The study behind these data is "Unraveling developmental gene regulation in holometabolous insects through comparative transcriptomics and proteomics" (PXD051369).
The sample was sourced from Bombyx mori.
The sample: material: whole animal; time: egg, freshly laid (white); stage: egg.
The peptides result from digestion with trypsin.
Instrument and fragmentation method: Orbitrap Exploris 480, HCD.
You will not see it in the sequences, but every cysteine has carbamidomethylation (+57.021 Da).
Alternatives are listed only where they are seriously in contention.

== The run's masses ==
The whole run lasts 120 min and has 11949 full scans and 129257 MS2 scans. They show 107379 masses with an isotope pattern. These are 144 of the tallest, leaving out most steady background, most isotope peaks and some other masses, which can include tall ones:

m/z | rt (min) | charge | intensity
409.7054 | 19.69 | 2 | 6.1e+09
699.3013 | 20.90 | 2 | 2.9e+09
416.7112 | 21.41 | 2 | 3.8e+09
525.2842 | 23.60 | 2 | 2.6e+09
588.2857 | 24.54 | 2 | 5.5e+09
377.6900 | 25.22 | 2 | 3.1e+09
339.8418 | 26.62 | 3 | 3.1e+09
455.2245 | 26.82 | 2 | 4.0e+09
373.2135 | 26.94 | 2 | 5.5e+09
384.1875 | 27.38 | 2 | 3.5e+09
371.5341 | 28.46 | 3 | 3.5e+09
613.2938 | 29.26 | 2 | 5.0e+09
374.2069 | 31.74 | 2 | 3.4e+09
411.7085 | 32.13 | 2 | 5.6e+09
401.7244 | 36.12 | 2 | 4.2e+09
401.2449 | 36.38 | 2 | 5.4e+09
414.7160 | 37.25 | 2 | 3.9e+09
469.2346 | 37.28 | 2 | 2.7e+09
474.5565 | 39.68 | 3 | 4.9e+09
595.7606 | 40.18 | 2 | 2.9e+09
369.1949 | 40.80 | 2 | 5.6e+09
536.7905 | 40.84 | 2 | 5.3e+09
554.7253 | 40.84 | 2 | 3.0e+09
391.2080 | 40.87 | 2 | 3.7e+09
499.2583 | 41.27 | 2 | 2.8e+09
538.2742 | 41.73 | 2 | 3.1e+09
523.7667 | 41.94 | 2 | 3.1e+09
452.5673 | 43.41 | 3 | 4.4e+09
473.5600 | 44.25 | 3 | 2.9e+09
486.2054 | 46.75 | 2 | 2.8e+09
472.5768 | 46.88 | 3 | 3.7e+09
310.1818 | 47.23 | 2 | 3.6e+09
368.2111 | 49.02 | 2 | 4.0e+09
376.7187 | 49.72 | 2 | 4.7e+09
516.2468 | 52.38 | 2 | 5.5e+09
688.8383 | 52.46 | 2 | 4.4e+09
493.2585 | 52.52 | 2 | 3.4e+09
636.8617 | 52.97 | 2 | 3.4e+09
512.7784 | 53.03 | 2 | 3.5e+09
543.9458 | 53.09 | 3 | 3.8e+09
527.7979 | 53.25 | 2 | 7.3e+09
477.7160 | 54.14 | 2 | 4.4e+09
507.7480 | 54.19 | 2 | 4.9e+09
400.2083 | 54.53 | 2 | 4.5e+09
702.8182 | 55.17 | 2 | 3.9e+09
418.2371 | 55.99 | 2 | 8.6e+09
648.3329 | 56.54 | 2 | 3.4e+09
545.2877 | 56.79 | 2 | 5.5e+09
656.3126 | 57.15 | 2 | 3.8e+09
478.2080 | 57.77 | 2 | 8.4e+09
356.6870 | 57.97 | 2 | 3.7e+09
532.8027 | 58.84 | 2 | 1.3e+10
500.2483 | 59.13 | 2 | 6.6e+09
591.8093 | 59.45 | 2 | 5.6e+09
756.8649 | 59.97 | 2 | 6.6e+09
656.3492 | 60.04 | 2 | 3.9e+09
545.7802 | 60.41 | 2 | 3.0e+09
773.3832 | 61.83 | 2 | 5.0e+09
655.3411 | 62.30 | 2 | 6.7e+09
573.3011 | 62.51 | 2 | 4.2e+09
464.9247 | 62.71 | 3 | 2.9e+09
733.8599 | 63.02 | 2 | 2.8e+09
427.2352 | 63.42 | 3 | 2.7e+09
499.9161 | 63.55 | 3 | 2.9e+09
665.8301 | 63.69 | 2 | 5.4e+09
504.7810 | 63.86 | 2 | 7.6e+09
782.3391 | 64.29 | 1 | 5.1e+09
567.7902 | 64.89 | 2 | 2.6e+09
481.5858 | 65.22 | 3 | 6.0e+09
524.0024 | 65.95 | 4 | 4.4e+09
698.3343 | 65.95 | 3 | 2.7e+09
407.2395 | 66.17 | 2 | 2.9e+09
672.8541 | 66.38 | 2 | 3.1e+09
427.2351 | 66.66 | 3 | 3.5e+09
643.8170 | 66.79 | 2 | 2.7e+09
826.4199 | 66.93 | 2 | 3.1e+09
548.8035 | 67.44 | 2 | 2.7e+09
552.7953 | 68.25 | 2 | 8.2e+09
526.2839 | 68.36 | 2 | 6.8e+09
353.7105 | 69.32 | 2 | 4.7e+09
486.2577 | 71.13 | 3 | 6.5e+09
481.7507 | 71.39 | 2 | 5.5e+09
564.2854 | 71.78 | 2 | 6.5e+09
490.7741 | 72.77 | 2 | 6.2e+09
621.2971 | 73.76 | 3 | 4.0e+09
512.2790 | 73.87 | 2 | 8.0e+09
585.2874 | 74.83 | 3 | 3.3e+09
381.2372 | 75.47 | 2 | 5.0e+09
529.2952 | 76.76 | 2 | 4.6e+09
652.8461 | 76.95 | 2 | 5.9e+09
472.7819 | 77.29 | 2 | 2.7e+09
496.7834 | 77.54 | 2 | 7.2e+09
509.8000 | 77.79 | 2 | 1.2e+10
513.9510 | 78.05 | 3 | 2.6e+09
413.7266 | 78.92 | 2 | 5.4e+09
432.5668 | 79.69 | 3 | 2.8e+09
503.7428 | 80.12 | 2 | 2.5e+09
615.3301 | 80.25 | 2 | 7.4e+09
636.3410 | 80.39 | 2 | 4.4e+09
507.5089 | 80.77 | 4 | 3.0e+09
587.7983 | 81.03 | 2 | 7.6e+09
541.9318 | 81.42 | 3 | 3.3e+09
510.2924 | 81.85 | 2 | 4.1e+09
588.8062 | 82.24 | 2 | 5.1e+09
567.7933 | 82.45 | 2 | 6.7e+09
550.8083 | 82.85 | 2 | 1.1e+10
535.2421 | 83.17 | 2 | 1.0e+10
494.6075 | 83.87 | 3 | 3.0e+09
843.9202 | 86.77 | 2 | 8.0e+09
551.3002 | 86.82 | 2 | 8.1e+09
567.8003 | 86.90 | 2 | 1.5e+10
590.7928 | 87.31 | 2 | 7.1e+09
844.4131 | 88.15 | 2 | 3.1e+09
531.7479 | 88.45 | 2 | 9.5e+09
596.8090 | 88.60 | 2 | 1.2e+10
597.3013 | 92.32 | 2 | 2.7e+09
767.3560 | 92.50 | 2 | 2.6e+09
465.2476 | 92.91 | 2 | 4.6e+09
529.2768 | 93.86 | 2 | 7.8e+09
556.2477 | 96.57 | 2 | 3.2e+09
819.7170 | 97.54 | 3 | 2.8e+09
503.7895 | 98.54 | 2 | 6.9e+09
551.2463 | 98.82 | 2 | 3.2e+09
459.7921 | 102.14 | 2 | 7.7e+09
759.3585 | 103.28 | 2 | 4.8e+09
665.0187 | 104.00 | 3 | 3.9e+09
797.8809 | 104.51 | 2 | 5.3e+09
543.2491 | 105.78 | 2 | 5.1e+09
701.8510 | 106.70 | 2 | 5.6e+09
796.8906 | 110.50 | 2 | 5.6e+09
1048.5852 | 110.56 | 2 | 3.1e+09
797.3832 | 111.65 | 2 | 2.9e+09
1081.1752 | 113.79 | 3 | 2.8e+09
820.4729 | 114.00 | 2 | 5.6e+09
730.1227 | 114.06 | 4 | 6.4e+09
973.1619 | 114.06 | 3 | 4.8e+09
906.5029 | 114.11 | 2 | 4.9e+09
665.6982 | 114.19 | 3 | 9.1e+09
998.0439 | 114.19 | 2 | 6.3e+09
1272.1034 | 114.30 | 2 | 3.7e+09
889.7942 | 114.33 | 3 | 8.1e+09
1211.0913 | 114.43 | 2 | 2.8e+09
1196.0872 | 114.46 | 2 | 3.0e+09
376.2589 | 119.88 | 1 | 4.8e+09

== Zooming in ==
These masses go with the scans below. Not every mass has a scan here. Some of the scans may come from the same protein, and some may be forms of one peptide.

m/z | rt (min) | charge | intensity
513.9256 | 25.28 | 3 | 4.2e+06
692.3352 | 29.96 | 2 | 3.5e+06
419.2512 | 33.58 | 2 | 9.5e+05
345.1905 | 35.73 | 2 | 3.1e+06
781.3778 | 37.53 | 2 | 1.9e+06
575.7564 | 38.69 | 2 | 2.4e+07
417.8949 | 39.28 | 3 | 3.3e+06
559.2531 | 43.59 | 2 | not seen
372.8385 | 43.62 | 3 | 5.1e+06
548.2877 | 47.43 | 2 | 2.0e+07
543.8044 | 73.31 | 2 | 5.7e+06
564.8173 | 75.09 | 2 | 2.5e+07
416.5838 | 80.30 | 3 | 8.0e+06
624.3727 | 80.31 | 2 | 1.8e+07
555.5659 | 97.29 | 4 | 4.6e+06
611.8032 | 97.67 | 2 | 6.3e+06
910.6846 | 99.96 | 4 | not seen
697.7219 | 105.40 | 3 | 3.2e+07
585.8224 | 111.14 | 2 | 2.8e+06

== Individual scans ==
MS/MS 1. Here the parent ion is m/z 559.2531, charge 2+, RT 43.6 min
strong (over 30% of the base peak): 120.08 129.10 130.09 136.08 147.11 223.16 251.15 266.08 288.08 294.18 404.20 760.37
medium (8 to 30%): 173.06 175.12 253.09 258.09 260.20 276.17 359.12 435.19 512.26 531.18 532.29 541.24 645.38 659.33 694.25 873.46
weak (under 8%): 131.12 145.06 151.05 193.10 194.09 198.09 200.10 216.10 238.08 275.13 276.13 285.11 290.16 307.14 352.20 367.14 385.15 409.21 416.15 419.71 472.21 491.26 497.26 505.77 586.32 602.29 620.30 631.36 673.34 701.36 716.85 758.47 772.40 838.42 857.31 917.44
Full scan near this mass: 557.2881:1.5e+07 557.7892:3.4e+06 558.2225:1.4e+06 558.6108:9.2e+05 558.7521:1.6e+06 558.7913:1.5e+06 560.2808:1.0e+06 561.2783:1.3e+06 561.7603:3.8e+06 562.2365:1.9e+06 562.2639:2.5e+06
Candidate: YDHDYYLK picked at isotope +1
How sure: 99%
From: Putative inositol monophosphatase 3 (101743017, A0A8R1WFH7)
Fragment annotation:
147.11 y1
260.20 y2
586.32 y4
701.36 y5
838.42 y6
419.71 y6++
416.15 b3
531.18 b4
694.25 b5
857.31 b6
129.10 y1-H2O
130.09 y1-NH3
136.08 immonium Y

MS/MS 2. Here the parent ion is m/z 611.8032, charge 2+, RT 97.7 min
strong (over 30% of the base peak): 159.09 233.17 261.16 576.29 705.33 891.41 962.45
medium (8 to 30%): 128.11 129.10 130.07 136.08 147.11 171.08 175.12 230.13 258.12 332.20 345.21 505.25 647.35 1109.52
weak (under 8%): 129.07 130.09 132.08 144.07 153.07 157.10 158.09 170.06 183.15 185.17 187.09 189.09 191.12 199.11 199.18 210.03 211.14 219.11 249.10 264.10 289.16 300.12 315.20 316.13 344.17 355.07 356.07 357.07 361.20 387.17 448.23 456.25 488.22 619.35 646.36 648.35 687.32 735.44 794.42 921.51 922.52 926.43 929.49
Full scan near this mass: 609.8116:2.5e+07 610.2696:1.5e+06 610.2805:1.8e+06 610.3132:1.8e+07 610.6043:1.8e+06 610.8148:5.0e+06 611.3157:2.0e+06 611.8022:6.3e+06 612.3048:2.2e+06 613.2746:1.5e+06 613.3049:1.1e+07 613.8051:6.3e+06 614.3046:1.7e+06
Candidate: LFAWEAGSWR
How sure: 99%
From: Uncharacterized protein (A0A8R2M5H1)
Fragment annotation:
175.12 y1
361.20 y2
448.23 y3
505.25 y4
576.29 y5
705.33 y6
891.41 y7
962.45 y8
1109.52 y9
261.16 b2
332.20 b3
158.09 y1-NH3
344.17 y2-NH3
687.32 y6-H2O
233.17 a2
129.07 int(AG)
191.12 int(FA-CO)
219.11 int(FA)
230.13 int(AW-CO)
258.12 int(AW)
316.13 int(WE)
387.17 int(AWE)
159.09 immonium W

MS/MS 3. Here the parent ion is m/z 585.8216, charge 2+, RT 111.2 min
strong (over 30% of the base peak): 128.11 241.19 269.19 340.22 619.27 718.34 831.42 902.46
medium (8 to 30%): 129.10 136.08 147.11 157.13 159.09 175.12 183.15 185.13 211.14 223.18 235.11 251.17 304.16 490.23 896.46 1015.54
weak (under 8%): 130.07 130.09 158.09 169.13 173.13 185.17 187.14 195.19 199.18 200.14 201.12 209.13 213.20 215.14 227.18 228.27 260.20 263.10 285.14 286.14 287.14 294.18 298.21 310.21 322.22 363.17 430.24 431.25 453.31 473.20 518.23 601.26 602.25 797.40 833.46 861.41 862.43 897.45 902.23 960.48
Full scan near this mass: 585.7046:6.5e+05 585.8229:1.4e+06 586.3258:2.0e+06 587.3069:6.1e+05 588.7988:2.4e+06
Candidate: [+42.0106]-LLALVEGEER
How sure: 85%
From: Proteasome subunit alpha type (A0A8R1WES0)
Fragment annotation:
175.12 y1
304.16 y2
490.23 y4
619.27 y5
718.34 y6
831.42 y7
902.46 y8
1015.54 y9
269.19 b2
340.22 b3
453.31 b4
158.09 y1-NH3
287.14 y2-NH3
473.20 y4-NH3
601.26 y5-H2O
251.17 b2-H2O
322.22 b3-H2O
128.11 a1
241.19 a2
157.13 int(LA-CO)
185.13 int(LA)
286.14 int(VEG)
298.21 int(LAL)

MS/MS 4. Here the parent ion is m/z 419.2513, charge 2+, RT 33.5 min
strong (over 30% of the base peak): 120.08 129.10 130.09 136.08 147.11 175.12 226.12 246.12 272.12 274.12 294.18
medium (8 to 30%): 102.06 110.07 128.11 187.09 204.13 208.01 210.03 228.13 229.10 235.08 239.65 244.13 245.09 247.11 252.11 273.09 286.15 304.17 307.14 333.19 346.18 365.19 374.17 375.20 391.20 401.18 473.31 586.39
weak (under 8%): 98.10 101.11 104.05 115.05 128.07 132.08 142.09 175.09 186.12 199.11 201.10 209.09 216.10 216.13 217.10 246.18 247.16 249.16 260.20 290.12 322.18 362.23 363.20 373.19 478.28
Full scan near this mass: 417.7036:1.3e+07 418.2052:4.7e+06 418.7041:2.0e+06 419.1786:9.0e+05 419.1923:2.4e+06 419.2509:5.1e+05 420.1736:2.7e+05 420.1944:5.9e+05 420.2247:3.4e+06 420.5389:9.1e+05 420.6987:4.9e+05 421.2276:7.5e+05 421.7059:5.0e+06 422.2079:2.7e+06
Candidate: NHILNVK
How sure: 90%
Other candidates: NHLLNVK (10%)
Leucine and isoleucine cannot be told apart here.
From: Putative inositol monophosphatase 3 (101743017, A0A8R1WFH7)
Fragment annotation (top candidate):
147.11 y1
246.18 y2
473.31 y4
586.39 y5
362.23 y6++
252.11 b2
365.19 b3
478.28 b4
129.10 y1-H2O
130.09 y1-NH3
235.08 b2-NH3
101.11 immonium K
110.07 immonium H

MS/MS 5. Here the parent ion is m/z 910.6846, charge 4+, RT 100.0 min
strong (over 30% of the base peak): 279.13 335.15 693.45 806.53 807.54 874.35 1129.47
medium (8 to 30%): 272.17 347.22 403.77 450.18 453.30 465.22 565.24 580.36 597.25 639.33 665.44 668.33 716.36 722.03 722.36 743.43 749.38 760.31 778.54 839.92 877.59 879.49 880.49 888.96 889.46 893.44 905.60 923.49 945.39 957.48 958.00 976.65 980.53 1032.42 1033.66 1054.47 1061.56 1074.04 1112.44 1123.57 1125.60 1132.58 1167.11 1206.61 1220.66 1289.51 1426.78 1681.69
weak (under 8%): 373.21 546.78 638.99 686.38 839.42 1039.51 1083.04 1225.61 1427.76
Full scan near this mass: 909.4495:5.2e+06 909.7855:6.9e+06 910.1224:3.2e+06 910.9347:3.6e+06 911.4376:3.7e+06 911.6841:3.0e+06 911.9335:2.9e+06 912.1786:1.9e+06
Candidate: RPLGVGLLVAGYDDQGPHIYQTCPSANYFDCR
How sure: 99%
From: Proteasome subunit alpha type (A0A8R1WES0)
Fragment annotation:
335.15 y2
450.18 y3
597.25 y4
760.31 y5
874.35 y6
945.39 y7
1032.42 y8
1129.47 y9
565.24 y9++
1289.51 y10
1681.69 y13
580.36 b6
693.45 b7
347.22 b7++
806.53 b8
403.77 b8++
905.60 b9
453.30 b9++
976.65 b10
1033.66 b11
1426.78 b14
923.49 b18++
1061.56 b20++
1125.60 b21++
1112.44 y9-NH3
1167.11 b22-H2O++
639.33 int(PHIYQ)

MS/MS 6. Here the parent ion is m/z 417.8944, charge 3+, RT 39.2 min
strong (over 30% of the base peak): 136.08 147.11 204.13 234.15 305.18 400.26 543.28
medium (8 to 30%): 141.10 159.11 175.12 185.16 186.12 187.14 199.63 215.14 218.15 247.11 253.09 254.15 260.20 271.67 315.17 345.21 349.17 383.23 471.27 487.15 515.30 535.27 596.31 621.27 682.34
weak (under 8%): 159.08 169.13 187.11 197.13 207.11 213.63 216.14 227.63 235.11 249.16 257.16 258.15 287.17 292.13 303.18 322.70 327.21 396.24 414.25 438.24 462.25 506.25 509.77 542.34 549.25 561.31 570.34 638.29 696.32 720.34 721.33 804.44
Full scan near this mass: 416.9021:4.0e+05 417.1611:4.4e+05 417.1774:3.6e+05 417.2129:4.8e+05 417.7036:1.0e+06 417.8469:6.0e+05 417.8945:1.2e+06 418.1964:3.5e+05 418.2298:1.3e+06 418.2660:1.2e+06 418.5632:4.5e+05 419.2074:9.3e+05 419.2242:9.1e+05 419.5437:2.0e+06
Candidate: RAVSELSAYQK
How sure: 98%
From: Proteasome subunit alpha type (A0A8R1WES0)
Fragment annotation:
147.11 y1
438.24 y3
596.31 y5
327.21 b3
414.25 b4
543.28 b5
257.16 y2-H2O
258.15 y2-NH3
396.24 b4-H2O
515.30 a5
136.08 immonium Y

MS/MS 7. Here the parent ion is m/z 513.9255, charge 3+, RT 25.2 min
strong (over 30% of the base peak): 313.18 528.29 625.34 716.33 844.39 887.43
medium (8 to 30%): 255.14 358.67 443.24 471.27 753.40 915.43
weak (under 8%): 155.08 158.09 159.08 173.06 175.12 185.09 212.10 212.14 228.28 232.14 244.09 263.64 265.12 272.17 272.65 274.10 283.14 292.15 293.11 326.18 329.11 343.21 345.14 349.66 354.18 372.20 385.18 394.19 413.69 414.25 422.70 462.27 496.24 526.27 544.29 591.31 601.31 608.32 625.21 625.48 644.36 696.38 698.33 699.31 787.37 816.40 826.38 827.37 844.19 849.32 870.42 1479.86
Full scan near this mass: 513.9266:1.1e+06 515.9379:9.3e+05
Candidate: RGGTATGDAGAPGGAAPR
How sure: 99%
From: Proteasome subunit alpha type (A0A8R1WES0)
Fragment annotation:
175.12 y1
272.17 y2
343.21 y3
414.25 y4
471.27 y5
528.29 y6
625.34 y7
313.18 y7++
696.38 y8
753.40 y9
372.20 b4
443.24 b5
544.29 b6
272.65 b6++
601.31 b7
716.33 b8
358.67 b8++
787.37 b9
394.19 b9++
844.39 b10
422.70 b10++
915.43 b11
158.09 y1-NH3
255.14 y2-NH3
326.18 y3-NH3
608.32 y7-NH3
526.27 b6-H2O
263.64 b6-H2O++
292.15 b7-H2O++
698.33 b8-H2O
699.31 b8-NH3
349.66 b8-H2O++
385.18 b9-H2O++
826.38 b10-H2O
827.37 b10-NH3
413.69 b10-H2O++
887.43 a11
155.08 int(PG)
159.08 int(GT)
173.06 int(GD)
212.10 int(PGG)
244.09 int(GDA)
274.10 int(TGD)
283.14 int(GAPG)
345.14 int(ATGD)
354.18 int(PGGAA)

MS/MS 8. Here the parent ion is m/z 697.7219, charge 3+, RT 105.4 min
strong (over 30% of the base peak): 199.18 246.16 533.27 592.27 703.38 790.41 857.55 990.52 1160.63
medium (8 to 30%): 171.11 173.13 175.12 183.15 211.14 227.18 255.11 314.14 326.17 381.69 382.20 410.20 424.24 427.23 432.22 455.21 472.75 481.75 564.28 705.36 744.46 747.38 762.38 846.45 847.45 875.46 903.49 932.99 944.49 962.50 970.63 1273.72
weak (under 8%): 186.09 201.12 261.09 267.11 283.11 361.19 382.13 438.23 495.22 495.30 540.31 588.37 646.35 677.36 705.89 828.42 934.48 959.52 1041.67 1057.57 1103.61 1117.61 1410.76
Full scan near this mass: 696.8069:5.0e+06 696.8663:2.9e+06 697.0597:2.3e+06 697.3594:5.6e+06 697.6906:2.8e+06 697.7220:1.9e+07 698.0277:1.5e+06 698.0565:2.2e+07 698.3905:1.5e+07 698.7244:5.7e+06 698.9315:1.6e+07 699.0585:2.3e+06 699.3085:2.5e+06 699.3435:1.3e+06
Candidate: IIPIDEHIGISISGLTADAR
How sure: 99%
From: Proteasome subunit alpha type (A0A8R1WES0)
Fragment annotation:
175.12 y1
246.16 y2
361.19 y3
432.22 y4
533.27 y5
646.35 y6
703.38 y7
790.41 y8
903.49 y9
990.52 y10
1103.61 y11
1160.63 y12
1273.72 y13
1410.76 y14
705.89 y14++
932.99 y18++
227.18 b2
875.46 y17-H2O++
199.18 a2
171.11 int(IG)
173.13 int(IS-CO)
183.15 int(IP-CO)
201.12 int(IS)
211.14 int(IP)
267.11 int(EH)
326.17 int(PID)
382.13 int(DEH)
455.21 int(PIDE)
495.22 int(IDEH)
592.27 int(PIDEH)
705.36 int(PIDEHI)

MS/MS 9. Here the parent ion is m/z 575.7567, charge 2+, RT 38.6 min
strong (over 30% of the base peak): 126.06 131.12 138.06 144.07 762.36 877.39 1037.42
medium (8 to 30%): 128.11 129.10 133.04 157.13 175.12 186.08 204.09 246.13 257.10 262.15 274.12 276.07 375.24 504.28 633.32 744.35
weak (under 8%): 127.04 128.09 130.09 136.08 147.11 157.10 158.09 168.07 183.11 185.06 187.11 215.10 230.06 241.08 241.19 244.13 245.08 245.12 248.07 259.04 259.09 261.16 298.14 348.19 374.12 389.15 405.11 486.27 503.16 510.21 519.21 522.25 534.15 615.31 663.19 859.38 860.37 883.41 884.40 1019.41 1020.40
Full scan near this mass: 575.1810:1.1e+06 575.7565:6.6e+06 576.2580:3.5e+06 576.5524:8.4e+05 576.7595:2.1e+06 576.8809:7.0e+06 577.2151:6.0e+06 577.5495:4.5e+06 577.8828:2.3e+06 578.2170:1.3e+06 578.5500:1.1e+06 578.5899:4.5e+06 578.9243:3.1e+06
Candidate: ICDEEELSR
How sure: 99%
From: Proteasome subunit alpha type (A0A8R1WES0)
Fragment annotation:
175.12 y1
262.15 y2
375.24 y3
504.28 y4
633.32 y5
762.36 y6
877.39 y7
1037.42 y8
519.21 y8++
274.12 b2
389.15 b3
158.09 y1-NH3
245.12 y2-NH3
486.27 y4-H2O
244.13 y4-NH3++
615.31 y5-H2O
744.35 y6-H2O
859.38 y7-H2O
1019.41 y8-H2O
1020.40 y8-NH3
510.21 y8-H2O++
246.13 a2
241.08 int(EE-H2O)
245.08 int(DE)
248.07 int(CD-CO)
259.09 int(EE)
276.07 int(CD)
374.12 int(DEE)
405.11 int(CDE)
503.16 int(DEEE)
534.15 int(CDEE)
133.04 immonium C(cam)

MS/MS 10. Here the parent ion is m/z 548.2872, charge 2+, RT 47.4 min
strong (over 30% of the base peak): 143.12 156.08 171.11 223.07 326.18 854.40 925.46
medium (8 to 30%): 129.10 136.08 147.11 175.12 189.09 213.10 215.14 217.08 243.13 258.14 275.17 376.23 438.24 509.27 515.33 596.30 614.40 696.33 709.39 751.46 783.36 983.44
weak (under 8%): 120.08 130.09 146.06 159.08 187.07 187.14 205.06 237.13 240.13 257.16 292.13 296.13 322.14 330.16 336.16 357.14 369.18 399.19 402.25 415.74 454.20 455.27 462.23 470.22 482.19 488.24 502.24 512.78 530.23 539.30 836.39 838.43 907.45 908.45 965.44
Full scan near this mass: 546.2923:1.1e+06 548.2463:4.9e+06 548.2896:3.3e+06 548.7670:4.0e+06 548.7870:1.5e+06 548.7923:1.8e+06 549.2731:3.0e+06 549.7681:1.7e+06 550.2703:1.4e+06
Compared with scan 6, the neutral mass is about 156.10 Da lighter. Recurring here: that scan's y1, y3 and y5. Shifted by that mass: that scan's b3 to 171.11 (b2 here), b4 to 258.14 (b3 here).
Candidate: AVSELSAYQK
How sure: 99%
From: Proteasome subunit alpha type (A0A8R1WES0)
Fragment annotation:
147.11 y1
275.17 y2
438.24 y3
509.27 y4
596.30 y5
709.39 y6
838.43 y7
925.46 y8
171.11 b2
258.14 b3
129.10 y1-H2O
130.09 y1-NH3
257.16 y2-H2O
907.45 y8-H2O
240.13 b3-H2O
369.18 b4-H2O
143.12 a2
136.08 immonium Y

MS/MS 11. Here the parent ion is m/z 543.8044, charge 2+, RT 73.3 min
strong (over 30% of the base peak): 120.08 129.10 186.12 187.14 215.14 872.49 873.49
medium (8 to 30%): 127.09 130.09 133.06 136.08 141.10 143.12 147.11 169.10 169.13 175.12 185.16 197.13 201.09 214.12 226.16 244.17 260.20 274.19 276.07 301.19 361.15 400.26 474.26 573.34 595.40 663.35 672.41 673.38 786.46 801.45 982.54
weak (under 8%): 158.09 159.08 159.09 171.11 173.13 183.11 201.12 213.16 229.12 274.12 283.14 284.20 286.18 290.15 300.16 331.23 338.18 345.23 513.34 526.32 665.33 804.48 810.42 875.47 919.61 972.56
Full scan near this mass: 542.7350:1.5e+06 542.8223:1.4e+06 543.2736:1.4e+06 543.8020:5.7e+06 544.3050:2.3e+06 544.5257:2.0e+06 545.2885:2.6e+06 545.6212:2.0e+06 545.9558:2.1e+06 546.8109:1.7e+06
Candidate: NVSICIVGPK
How sure: 99%
From: Proteasome subunit alpha type (A0A8R1WES0)
Fragment annotation:
147.11 y1
244.17 y2
301.19 y3
400.26 y4
513.34 y5
673.38 y6
786.46 y7
873.49 y8
972.56 y9
214.12 b2
129.10 y1-H2O
130.09 y1-NH3
226.16 y2-H2O
283.14 b3-H2O
186.12 a2
361.15 int(SIC)

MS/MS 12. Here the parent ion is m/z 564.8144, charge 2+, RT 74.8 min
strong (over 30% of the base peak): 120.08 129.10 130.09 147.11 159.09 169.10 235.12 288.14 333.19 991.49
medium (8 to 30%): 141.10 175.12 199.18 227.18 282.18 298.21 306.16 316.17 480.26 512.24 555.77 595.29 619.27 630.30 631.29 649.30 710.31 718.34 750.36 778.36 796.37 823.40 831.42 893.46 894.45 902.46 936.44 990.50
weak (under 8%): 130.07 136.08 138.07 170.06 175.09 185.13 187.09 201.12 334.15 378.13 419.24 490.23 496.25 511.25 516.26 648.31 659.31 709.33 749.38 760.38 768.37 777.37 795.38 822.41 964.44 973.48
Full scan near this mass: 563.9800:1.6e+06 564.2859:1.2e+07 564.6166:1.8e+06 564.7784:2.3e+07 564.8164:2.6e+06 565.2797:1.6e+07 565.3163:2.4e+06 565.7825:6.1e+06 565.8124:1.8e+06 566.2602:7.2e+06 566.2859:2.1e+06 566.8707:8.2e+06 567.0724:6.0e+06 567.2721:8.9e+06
Compared with scan 3, this peptide measures about 42.01 Da lighter. Recurring here: that scan's y1, y4, y5, y6, y7 and y8. Shifted by that mass: scan 3's b2 to 227.18, b3 to 298.21.
Candidate: LLALVEGEER
How sure: 90%
From: Proteasome subunit alpha type (A0A8R1WES0)
Fragment annotation:
175.12 y1
490.23 y4
619.27 y5
718.34 y6
831.42 y7
902.46 y8
227.18 b2
298.21 b3
199.18 a2
Looks chimeric with: HPALNDFWK (2+, m/z 564.28): y1 147.11, b2 235.12, b3 306.16, y2 333.19, b4 419.24, y3 480.26, y4 595.29, b6 648.31, y5 709.33, b7 795.38, y6 822.41, y8 990.50

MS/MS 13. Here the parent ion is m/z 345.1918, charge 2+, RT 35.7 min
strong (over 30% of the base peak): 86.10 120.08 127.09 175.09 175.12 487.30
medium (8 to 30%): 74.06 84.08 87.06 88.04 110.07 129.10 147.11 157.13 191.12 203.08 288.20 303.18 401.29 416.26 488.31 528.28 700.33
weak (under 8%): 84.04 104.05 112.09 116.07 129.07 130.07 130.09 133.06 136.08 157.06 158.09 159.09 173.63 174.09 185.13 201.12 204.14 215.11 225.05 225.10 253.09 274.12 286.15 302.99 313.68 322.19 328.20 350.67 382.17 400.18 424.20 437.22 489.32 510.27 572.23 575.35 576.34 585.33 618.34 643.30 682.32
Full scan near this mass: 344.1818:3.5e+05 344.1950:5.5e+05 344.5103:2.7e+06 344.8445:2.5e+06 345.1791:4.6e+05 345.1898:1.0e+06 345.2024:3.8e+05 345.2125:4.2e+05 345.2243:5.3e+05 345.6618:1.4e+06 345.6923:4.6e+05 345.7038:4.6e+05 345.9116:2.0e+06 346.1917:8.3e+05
Candidate: AMAIGAR
How sure: 99%
From: Proteasome subunit alpha type (A0A8R1WES0)
Fragment annotation:
175.12 y1
303.18 y3
416.26 y4
487.30 y5
618.34 y6
203.08 b2
274.12 b3
158.09 y1-NH3
286.15 y3-NH3
175.09 a2
86.10 immonium L/I
104.05 immonium M
112.09 immonium R-NH3

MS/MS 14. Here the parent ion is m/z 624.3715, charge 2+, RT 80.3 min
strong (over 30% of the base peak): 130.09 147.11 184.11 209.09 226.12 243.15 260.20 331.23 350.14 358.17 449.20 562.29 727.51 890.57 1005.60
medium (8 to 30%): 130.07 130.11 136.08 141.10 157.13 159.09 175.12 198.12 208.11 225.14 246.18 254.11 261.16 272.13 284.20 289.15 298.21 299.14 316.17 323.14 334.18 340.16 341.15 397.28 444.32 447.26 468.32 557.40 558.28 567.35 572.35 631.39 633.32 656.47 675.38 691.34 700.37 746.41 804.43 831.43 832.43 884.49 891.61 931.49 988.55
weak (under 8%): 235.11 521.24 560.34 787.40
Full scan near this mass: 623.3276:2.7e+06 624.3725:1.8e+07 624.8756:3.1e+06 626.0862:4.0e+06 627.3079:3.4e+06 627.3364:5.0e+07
Candidate: NKDYAVLIALK
How sure: 99%
From: Proteasome subunit alpha type (A0A8R1WES0)
Fragment annotation:
147.11 y1
260.20 y2
331.23 y3
444.32 y4
557.40 y5
656.47 y6
727.51 y7
890.57 y8
1005.60 y9
567.35 y10++
243.15 b2
358.17 b3
521.24 b4
691.34 b6
804.43 b7
988.55 b9
130.09 y1-NH3
225.14 b2-H2O
226.12 b2-NH3
340.16 b3-H2O
341.15 b3-NH3
787.40 b7-NH3
235.11 int(YA)
284.20 int(AVL)
298.21 int(LIA)
334.18 int(YAV)
350.14 int(DYA)
397.28 int(AVLI)
447.26 int(YAVL)
449.20 int(DYAV)
136.08 immonium Y

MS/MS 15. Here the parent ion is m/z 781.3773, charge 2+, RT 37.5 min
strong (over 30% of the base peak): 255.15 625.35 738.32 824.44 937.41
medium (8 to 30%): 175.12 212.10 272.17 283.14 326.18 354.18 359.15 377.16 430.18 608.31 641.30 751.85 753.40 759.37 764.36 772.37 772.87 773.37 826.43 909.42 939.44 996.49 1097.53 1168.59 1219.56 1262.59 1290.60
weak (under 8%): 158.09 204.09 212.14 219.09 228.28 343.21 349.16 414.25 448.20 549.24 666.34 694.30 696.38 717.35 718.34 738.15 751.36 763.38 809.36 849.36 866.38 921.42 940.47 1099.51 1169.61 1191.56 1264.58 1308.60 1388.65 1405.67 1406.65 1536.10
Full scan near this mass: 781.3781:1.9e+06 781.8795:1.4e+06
Candidate: unidentified

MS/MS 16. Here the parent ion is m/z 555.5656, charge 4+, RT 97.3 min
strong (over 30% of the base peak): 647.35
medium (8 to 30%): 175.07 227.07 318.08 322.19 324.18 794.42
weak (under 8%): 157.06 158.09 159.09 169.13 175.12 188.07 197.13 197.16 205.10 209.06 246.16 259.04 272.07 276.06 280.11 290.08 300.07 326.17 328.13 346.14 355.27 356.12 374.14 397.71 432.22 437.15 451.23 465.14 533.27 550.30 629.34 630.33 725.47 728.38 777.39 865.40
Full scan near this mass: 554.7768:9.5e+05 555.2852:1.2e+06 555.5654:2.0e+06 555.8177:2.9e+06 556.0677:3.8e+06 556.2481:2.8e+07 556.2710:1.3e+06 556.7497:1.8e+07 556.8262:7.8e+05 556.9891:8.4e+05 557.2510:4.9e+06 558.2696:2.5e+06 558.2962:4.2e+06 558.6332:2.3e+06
Relative to scan 8, the neutral mass is about 128.09 Da heavier. Shared peaks include scan 8's y1, y2, y4 and y5. Shifted by that mass: that scan's b2 to 355.27 (b3 here).
Candidate: KIIPIDEHIGISISGLTADAR
How sure: 90%
From: Proteasome subunit alpha type (A0A8R1WES0)
Fragment annotation:
175.12 y1
246.16 y2
432.22 y4
533.27 y5
355.27 b3
158.09 y1-NH3
169.13 b3-H2O++

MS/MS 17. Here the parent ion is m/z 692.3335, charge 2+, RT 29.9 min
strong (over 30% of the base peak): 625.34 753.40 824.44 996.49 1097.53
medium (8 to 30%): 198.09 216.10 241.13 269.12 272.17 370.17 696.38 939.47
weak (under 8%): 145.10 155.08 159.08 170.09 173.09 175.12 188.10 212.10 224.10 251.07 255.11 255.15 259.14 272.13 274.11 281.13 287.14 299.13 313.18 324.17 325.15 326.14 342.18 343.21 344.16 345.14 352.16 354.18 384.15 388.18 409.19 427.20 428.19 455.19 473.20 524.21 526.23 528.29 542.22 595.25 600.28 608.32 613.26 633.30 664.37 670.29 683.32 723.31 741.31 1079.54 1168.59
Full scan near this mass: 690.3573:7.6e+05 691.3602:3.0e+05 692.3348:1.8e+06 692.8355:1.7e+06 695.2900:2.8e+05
Compared with scan 7, the neutral mass is about 156.10 Da lighter. Recurring here: scan 7's y1, y2, y3, y6, y7, y8 and y9. Moved by the same mass: that scan's b4 to 216.10 (b3 here), b5 to 287.14 (b4 here), b6 to 388.18 (b5 here).
Candidate: GGTATGDAGAPGGAAPR
How sure: 99%
From: Proteasome subunit alpha type (A0A8R1WES0)
Fragment annotation:
175.12 y1
272.17 y2
343.21 y3
528.29 y6
625.34 y7
696.38 y8
753.40 y9
824.44 y10
939.47 y11
996.49 y12
1097.53 y13
216.10 b3
287.14 b4
388.18 b5
255.15 y2-NH3
608.32 y7-NH3
198.09 b3-H2O
269.12 b4-H2O
370.17 b5-H2O
427.20 b6-H2O
542.22 b7-H2O
613.26 b8-H2O
741.31 b10-H2O
188.10 a3
259.14 a4
683.32 parent-H2O++
145.10 int(TA-CO)
155.08 int(PG)
159.08 int(GT)
173.09 int(TA)
212.10 int(PGG)
274.11 int(TGD)

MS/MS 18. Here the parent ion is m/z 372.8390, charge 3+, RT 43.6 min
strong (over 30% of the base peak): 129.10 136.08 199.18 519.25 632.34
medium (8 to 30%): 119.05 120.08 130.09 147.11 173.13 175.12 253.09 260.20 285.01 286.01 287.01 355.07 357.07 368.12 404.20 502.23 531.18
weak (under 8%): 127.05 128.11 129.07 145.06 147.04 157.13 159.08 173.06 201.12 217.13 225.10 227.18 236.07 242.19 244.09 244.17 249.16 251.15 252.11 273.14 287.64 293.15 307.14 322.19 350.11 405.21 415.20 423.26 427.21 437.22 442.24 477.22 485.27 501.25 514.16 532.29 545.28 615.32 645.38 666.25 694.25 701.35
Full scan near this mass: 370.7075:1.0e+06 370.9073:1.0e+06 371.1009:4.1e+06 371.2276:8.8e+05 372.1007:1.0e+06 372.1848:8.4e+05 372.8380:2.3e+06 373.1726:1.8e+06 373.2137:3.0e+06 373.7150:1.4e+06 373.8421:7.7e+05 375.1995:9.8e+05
Candidate: YDHDYYLK
How sure: 99%
From: Putative inositol monophosphatase 3 (101743017, A0A8R1WFH7)
Fragment annotation:
147.11 y1
260.20 y2
423.26 y3
701.35 y5
477.22 y7++
531.18 b4
694.25 b5
129.10 y1-H2O
130.09 y1-NH3
242.19 y2-H2O
666.25 a5
368.12 int(DHD)
136.08 immonium Y

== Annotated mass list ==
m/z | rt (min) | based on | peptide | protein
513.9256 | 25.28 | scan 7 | RGGTATGDAGAPGGAAPR | Proteasome subunit alpha type (A0A8R1WES0)
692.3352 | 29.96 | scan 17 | GGTATGDAGAPGGAAPR | Proteasome subunit alpha type (A0A8R1WES0)
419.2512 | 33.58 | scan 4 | NHILNVK | Putative inositol monophosphatase 3 (A0A8R1WFH7)
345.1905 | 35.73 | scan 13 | AMAIGAR | Proteasome subunit alpha type (A0A8R1WES0)
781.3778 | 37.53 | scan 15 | unlabelled | -
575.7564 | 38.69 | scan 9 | ICDEEELSR | Proteasome subunit alpha type (A0A8R1WES0)
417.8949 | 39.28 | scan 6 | RAVSELSAYQK | Proteasome subunit alpha type (A0A8R1WES0)
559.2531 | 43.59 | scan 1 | YDHDYYLK picked at isotope +1 | Putative inositol monophosphatase 3 (A0A8R1WFH7)
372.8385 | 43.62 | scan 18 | YDHDYYLK | Putative inositol monophosphatase 3 (A0A8R1WFH7)
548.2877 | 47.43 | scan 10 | AVSELSAYQK | Proteasome subunit alpha type (A0A8R1WES0)
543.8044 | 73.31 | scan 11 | NVSICIVGPK | Proteasome subunit alpha type (A0A8R1WES0)
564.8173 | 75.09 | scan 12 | LLALVEGEER | Proteasome subunit alpha type (A0A8R1WES0)
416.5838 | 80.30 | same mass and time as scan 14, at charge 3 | NKDYAVLIALK | Proteasome subunit alpha type (A0A8R1WES0)
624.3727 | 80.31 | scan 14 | NKDYAVLIALK | Proteasome subunit alpha type (A0A8R1WES0)
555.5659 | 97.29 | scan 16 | KIIPIDEHIGISISGLTADAR | Proteasome subunit alpha type (A0A8R1WES0)
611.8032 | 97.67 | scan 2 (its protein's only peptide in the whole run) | LFAWEAGSWR | Uncharacterized protein (A0A8R2M5H1) (rests on one peptide)
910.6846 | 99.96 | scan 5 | RPLGVGLLVAGYDDQGPHIYQTCPSANYFDCR | Proteasome subunit alpha type (A0A8R1WES0)
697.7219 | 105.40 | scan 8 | IIPIDEHIGISISGLTADAR | Proteasome subunit alpha type (A0A8R1WES0)
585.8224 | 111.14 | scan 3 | [+42.0106]-LLALVEGEER | Proteasome subunit alpha type (A0A8R1WES0)

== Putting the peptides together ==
- Scans 1, 4 and 18: 2 peptides of Putative inositol monophosphatase 3 (101743017, A0A8R1WFH7). These scans cover residues 67-73 and 324-331 of its 341 residues.
- Scans 3, 5, 6, 7, 8, 9, 10, 11, 12, 13, 14, 16 and 17: 12 peptides of Proteasome subunit alpha type (A0A8R1WES0). These scans cover residues 40-82, 126-164, 209-218 and 223-259 of its 276 residues.